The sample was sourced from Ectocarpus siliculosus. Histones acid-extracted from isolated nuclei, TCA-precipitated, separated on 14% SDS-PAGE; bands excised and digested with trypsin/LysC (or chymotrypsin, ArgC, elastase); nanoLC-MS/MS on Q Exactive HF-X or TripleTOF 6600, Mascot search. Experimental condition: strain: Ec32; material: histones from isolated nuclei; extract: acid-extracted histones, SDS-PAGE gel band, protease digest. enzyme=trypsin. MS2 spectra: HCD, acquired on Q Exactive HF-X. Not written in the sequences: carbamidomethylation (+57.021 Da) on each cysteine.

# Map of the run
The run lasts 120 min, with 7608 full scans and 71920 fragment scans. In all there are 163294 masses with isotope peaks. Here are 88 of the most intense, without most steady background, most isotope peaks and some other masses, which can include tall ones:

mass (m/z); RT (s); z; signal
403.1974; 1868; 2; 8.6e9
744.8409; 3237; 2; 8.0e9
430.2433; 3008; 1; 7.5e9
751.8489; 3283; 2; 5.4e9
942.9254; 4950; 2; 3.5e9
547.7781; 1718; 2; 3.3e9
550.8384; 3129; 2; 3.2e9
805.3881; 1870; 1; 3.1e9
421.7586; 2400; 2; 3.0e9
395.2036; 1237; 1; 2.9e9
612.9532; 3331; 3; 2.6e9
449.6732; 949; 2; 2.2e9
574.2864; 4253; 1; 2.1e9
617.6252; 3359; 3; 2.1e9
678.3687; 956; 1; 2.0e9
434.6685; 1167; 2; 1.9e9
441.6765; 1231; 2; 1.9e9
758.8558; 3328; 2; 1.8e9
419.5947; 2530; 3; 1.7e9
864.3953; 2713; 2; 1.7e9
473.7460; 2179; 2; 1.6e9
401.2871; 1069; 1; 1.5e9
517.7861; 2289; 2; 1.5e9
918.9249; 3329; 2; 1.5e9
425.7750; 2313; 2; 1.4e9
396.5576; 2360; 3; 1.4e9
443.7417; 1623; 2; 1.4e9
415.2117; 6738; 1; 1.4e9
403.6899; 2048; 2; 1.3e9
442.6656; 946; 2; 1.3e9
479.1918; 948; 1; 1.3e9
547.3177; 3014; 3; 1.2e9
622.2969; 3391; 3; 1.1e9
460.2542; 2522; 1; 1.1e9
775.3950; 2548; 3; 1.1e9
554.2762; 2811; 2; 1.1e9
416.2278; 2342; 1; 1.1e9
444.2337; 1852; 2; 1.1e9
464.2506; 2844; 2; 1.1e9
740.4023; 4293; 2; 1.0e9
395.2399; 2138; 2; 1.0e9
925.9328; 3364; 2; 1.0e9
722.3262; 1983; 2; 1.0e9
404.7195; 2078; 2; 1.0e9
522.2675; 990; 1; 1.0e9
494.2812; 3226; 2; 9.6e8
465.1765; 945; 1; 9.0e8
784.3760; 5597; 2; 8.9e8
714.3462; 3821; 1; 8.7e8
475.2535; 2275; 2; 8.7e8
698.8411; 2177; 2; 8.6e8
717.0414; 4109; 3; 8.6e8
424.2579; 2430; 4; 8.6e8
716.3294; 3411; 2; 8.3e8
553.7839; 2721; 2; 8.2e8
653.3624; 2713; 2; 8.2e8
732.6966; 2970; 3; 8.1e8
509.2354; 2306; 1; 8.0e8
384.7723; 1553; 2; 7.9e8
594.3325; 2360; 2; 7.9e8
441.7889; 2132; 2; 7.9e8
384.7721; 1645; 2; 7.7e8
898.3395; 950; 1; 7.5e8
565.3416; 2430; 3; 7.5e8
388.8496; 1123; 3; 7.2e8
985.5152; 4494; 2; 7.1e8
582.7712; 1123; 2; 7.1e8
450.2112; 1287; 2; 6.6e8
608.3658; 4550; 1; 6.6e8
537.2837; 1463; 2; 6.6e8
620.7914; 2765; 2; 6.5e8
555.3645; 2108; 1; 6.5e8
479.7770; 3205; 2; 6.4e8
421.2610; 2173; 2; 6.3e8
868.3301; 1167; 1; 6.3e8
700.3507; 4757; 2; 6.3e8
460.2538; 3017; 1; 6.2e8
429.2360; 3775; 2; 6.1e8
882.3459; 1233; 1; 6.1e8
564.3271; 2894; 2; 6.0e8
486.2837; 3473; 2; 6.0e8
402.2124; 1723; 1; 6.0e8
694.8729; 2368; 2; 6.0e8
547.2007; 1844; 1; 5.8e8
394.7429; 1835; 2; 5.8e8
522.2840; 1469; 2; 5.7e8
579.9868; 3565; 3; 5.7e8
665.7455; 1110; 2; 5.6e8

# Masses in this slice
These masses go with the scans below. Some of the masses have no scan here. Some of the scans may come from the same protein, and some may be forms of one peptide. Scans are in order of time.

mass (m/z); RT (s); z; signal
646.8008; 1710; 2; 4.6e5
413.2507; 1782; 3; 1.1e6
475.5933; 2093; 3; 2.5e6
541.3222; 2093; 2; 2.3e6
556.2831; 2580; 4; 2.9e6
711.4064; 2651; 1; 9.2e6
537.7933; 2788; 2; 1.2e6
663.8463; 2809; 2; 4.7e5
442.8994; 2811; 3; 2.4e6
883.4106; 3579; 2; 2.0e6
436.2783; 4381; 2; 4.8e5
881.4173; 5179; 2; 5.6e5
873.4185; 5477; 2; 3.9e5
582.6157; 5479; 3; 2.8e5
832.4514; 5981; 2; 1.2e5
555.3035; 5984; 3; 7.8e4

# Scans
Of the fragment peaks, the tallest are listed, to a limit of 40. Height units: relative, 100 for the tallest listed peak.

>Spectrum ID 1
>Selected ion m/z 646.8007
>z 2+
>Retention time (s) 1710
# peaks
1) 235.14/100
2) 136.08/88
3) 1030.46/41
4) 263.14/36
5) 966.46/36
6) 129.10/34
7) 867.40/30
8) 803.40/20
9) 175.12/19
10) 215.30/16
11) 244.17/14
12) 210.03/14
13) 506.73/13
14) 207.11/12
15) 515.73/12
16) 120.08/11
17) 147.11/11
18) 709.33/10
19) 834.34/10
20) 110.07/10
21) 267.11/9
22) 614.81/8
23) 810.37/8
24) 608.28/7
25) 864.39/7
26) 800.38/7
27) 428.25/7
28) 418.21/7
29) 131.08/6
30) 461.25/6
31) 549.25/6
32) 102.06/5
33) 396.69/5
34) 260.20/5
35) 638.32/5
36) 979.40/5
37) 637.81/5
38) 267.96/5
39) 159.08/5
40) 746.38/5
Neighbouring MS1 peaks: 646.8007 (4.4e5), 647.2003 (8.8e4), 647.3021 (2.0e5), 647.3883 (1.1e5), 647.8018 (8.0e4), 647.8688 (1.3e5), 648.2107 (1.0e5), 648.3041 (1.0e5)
Ions assigned: a2+ at 235.14, Imm-Y at 136.08, y9+ at 1030.46, b2+ at 263.14, y9-CH4SO+ at 966.46, y8+ at 867.40, y8-CH4SO+ at 803.40, y1+ at 175.12, y9-H2O++ at 506.73, y9++ at 515.73, y6+ at 709.33, y5+ at 608.28, internal GT-CO at 131.08, y4+ at 461.25, y7-H2O++ at 396.69, internal GT at 159.08, y7-CH4SO+ at 746.38
Hits:
#1 YVYGTTM[Oxidation]QASR [very strong, 99%]

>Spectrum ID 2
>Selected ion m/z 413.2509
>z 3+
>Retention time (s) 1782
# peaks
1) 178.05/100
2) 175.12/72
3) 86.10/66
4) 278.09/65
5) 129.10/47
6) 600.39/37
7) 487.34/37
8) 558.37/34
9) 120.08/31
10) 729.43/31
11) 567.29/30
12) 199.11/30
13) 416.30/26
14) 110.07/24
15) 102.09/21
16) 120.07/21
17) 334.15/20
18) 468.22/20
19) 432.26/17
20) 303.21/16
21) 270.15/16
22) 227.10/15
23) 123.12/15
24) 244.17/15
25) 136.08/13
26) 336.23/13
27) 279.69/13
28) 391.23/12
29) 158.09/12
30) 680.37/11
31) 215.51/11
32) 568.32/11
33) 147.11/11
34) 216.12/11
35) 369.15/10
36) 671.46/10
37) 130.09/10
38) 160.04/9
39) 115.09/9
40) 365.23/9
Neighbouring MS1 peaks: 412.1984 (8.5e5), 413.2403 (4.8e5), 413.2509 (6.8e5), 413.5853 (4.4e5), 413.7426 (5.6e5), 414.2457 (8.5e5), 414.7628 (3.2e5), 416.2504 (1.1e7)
Ions assigned: y1+ at 175.12, Imm-L/I at 86.10, y4+ at 487.34, y5+ at 558.37, b6+ at 567.29, y3+ at 416.30, Imm-H at 110.07, b5+ at 468.22, y2+ at 303.21, y4++ at 244.17, y5++ at 279.69, y1-NH3+ at 158.09, b7+ at 680.37, b4+ at 369.15, y6+ at 671.46, y10+++ at 365.23
Hits:
#1 SGSHVVLAALKR [very strong, 99%]

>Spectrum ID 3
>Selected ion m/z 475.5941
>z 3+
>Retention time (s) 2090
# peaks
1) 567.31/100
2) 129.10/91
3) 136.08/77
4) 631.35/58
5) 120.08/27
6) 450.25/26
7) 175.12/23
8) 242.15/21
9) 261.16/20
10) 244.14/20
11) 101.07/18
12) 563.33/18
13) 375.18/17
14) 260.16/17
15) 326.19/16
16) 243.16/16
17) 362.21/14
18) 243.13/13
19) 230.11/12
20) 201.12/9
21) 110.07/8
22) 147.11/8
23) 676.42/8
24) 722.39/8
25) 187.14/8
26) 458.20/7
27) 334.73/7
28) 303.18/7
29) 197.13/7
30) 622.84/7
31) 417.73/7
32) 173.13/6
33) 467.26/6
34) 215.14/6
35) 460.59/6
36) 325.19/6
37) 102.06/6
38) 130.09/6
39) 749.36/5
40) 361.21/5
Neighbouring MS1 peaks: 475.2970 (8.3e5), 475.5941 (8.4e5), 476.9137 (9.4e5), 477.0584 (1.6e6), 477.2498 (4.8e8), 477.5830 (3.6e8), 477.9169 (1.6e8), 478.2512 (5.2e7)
Ions assigned: y9++ at 567.31, Imm-Y at 136.08, y10++ at 631.35, Imm-F at 120.08, y3+ at 450.25, y1+ at 175.12, Imm-Q at 101.07, y4+ at 563.33, b6++ at 375.18, y5+ at 676.42, internal GRED at 458.20, y2+ at 303.18, y10-NH3++ at 622.84, Imm-E at 102.06, b6+ at 749.36
Hits:
#1 YKGREDILFQR [very strong, 99%]

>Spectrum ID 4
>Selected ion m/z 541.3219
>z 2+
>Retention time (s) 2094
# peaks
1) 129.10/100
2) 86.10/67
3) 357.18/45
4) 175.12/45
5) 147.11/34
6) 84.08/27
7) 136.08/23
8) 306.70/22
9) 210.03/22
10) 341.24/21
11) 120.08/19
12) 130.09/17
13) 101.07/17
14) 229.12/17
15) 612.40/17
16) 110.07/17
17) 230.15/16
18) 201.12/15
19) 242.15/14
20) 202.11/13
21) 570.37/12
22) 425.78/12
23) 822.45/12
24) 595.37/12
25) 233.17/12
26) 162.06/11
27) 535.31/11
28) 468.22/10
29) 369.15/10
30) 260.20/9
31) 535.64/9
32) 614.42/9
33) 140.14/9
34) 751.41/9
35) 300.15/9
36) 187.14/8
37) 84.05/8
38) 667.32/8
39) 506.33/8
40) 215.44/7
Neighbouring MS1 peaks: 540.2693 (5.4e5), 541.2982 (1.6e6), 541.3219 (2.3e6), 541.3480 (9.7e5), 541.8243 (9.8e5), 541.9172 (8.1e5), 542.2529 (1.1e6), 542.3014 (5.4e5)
Against scan 2, this peptide measures about 156.10 Da lighter. Shared peaks include scan 2's b4+ and b5+. Moved by the same mass: that scan's y2+ to 147.11 (y1+ here), y3+ to 260.20 (y2+ here).
Ions assigned: y1-H2O+ at 129.10, Imm-L/I at 86.10, y1+ at 147.11, Imm-K-NH3 at 84.08, y1-NH3+ at 130.09, Imm-H at 110.07, y8++ at 425.78, b9+ at 822.45, b5+ at 468.22, b4+ at 369.15, y2+ at 260.20, y6+ at 614.42, b8+ at 751.41
Hits:
#1 SGSHVVLAALK [very strong, 99%]

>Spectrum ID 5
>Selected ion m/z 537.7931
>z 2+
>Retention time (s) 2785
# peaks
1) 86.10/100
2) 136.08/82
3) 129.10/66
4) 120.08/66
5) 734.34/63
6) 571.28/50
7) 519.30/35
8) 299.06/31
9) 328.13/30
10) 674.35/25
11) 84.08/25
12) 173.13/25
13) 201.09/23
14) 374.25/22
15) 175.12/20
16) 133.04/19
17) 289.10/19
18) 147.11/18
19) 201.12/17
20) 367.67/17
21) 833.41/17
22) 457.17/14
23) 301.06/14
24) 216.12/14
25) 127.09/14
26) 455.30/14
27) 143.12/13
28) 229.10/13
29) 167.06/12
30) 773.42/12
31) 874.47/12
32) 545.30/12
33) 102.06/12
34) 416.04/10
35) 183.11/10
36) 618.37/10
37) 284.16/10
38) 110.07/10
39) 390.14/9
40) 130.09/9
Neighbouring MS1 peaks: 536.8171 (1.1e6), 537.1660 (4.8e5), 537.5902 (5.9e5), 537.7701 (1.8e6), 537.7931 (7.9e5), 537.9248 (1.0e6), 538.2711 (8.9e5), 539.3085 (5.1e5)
Ions assigned: Imm-L/I at 86.10, y6+ at 674.35, a2+ at 173.13, y1+ at 175.12, b2+ at 201.12, y7+ at 773.42, y8+ at 874.47, y5+ at 545.30, Imm-E at 102.06, b2-H2O+ at 183.11, b3-H2O+ at 284.16
Hits:
#1 LSTVEDALAR [very strong, 99%]

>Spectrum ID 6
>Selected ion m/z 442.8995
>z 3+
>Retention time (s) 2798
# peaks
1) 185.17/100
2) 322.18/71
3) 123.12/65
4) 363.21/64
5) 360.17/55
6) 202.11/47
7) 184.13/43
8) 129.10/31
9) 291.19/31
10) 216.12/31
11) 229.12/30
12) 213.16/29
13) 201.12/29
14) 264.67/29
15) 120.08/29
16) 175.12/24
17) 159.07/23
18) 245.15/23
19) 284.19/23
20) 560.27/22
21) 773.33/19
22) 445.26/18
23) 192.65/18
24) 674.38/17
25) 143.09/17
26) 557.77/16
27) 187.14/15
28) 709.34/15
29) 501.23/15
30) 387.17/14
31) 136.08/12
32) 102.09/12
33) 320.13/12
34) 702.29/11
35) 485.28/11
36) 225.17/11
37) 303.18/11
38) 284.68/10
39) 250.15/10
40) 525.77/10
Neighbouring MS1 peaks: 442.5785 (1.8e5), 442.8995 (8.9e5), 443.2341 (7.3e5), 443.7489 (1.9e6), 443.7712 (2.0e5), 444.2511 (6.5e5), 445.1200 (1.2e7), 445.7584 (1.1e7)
Ions assigned: a2+ at 185.17, b2+ at 213.16, y1+ at 175.12, y6+ at 773.33, y9++ at 557.77, y6-CH4SO+ at 709.34, y8++ at 501.23, y6++ at 387.17, y5+ at 702.29, y2+ at 303.18, y9-CH4SO++ at 525.77
Hits:
#1 LVLDLADM[Oxidation]HQR [very strong, 99%]

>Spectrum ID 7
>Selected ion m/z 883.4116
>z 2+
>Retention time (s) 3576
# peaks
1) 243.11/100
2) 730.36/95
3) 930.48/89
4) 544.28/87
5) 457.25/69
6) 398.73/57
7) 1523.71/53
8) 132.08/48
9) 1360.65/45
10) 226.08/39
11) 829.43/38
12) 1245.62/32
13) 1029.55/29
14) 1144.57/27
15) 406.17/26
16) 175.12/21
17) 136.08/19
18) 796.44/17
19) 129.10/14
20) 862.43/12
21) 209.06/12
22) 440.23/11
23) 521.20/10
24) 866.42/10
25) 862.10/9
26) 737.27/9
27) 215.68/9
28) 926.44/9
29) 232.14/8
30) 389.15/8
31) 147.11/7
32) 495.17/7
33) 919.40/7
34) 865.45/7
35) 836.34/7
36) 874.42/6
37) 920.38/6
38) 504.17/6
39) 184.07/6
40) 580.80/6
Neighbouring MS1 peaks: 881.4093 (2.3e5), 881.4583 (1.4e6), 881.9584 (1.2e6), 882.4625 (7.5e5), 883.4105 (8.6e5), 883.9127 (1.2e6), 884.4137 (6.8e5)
Ions assigned: b2+ at 243.11, y6+ at 730.36, y8+ at 930.48, y5+ at 544.28, y4+ at 457.25, y13+ at 1523.71, y12+ at 1360.65, b2-NH3+ at 226.08, y7+ at 829.43, y11+ at 1245.62, y9+ at 1029.55, y10+ at 1144.57, b3+ at 406.17, y1+ at 175.12, Imm-Y at 136.08, y4-NH3+ at 440.23, b4+ at 521.20, y2+ at 232.14, b3-NH3+ at 389.15, internal YDTD at 495.17, b7+ at 836.34, b4-NH3+ at 504.17
Hits:
#1 NQYDTDVTVWSPQGR [very strong, 99%]

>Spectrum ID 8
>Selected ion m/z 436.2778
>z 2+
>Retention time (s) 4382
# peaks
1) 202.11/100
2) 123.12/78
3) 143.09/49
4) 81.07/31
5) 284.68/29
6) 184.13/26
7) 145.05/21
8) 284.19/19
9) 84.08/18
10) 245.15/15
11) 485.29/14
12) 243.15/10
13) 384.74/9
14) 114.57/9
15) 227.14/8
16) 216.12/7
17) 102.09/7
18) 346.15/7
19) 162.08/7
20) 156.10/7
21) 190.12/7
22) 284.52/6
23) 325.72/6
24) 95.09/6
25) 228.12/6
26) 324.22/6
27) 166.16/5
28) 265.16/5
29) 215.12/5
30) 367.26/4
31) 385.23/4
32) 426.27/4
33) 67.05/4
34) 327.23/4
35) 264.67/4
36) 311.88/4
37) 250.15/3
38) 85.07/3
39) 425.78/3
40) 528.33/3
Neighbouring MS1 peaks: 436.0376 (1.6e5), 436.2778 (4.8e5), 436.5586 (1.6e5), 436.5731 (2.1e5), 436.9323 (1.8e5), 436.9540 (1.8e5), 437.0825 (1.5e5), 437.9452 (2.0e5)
Ions assigned: none
Hits: unassigned

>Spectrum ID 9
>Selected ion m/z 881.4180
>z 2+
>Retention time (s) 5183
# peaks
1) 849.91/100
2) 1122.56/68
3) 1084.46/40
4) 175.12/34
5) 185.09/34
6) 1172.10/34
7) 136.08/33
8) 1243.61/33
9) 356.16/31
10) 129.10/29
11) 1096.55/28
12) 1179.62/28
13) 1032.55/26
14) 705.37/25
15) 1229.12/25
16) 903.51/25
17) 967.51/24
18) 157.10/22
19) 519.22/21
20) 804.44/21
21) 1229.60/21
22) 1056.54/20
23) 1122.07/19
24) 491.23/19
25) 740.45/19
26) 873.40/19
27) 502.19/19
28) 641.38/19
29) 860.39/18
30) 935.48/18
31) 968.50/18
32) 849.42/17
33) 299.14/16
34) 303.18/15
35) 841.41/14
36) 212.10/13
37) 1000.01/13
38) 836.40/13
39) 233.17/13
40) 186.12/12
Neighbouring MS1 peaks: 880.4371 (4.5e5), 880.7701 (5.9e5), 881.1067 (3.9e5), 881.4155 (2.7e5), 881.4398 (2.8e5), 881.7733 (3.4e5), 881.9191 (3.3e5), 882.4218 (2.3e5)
Ions assigned: y1+ at 175.12, b2+ at 185.09, Imm-Y at 136.08, y11+ at 1243.61, b4+ at 356.16, y10+ at 1096.55, y11-CH4SO+ at 1179.62, y10-CH4SO+ at 1032.55, y7+ at 705.37, y9-CH4SO+ at 903.51, y9+ at 967.51, a2+ at 157.10, b5+ at 519.22, y8+ at 804.44, a5+ at 491.23, b5-NH3+ at 502.19, y7-CH4SO+ at 641.38, parent-CH4SO++ at 849.42, y3+ at 303.18
Hits:
#1 PSGNYFEYVAM[Oxidation]AIGAR [very strong, 99%]

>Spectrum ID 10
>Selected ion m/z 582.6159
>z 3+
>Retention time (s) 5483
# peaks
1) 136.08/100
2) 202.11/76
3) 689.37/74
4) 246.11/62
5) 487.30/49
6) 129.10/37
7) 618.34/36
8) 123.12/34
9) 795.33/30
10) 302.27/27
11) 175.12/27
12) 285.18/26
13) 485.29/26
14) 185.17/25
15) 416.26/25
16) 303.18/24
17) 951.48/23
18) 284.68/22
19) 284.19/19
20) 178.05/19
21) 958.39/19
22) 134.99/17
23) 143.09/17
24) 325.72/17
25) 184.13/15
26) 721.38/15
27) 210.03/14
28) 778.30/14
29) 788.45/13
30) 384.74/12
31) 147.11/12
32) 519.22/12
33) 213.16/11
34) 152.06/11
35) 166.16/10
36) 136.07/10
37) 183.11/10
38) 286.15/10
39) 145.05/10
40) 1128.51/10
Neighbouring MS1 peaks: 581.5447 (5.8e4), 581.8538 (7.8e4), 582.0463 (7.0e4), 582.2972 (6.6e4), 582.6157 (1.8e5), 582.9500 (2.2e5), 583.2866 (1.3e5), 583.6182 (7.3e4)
Relative to scan 9, this peptide measures about 16.00 Da lighter. Recurring here: scan 9's b5+, y1+ and y3+. Shifted by that mass: that scan's y7+ to 689.37, y8+ to 788.45.
Ions assigned: Imm-Y at 136.08, y7+ at 689.37, y5+ at 487.30, y6+ at 618.34, b7+ at 795.33, y1+ at 175.12, y4+ at 416.26, y3+ at 303.18, b8+ at 958.39, b7-NH3+ at 778.30, y8+ at 788.45, b5+ at 519.22, y3-NH3+ at 286.15, b10+ at 1128.51
Hits:
#1 PSGNYFEYVAMAIGAR [very strong, 99%]

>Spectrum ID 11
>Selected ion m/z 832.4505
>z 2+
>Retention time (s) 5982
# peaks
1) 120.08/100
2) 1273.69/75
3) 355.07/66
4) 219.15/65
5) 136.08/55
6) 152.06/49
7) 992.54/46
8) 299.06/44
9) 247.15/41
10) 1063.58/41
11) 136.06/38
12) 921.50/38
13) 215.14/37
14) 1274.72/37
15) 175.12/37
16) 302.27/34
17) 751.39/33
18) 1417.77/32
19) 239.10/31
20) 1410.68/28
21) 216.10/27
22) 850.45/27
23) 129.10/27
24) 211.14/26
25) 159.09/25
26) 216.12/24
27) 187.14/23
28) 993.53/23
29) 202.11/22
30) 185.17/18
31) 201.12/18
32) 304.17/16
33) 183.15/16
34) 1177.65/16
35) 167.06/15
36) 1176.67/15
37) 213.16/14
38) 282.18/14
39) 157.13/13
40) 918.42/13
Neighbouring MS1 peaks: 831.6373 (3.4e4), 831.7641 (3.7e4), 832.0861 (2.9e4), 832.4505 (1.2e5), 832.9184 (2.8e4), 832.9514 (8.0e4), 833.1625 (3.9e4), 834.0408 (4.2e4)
Ions assigned: Imm-F at 120.08, a2+ at 219.15, Imm-Y at 136.08, y9+ at 992.54, b2+ at 247.15, y10+ at 1063.58, y8+ at 921.50, y1+ at 175.12, y6+ at 751.39, y14+ at 1417.77, internal PL at 211.14, Imm-W at 159.09, b3+ at 304.17, internal PL-CO at 183.15, y11+ at 1176.67, internal PLA at 282.18
Hits:
#1 FVGSPLAAAVGYLWGR [very strong, 99%]

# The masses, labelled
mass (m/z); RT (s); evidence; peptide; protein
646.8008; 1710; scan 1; YVYGTTM[Oxidation]QASR; Proteasome subunit alpha type (D8LID9)
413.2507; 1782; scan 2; SGSHVVLAALKR; Proteasome subunit alpha type (D8LID9)
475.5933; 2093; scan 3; YKGREDILFQR; Hsp
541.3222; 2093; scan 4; SGSHVVLAALK; Proteasome subunit alpha type (D8LID9)
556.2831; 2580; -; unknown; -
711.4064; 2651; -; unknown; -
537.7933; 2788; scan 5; LSTVEDALAR; Hsp
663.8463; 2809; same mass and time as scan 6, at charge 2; LVLDLADM[Oxidation]HQR; Proteasome subunit alpha type (D8LID9)
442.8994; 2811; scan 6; LVLDLADM[Oxidation]HQR; Proteasome subunit alpha type (D8LID9)
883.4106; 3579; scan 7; NQYDTDVTVWSPQGR; Proteasome subunit alpha type (D8LID9)
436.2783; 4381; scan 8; unknown; -
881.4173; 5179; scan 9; PSGNYFEYVAM[Oxidation]AIGAR; Proteasome subunit alpha type (D8LID9)
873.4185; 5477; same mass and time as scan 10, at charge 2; PSGNYFEYVAMAIGAR; Proteasome subunit alpha type (D8LID9)
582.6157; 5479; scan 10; PSGNYFEYVAMAIGAR; Proteasome subunit alpha type (D8LID9)
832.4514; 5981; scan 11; FVGSPLAAAVGYLWGR; Hsp
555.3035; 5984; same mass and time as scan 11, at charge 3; FVGSPLAAAVGYLWGR; Hsp

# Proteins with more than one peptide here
- Scans 1, 2, 4, 6, 7, 9 and 10: 6 peptides of Proteasome subunit alpha type (Esi_0022_0053, D8LID9). These scans cover residues 4-18, 40-51, 97-118 and 149-164 of its 263 residues.
- Scans 3, 5 and 11: 3 peptides of Heat shock protein 70 (Hsp, D8LCN8). These scans cover residues 311-326 and 731-751 of its 762 residues.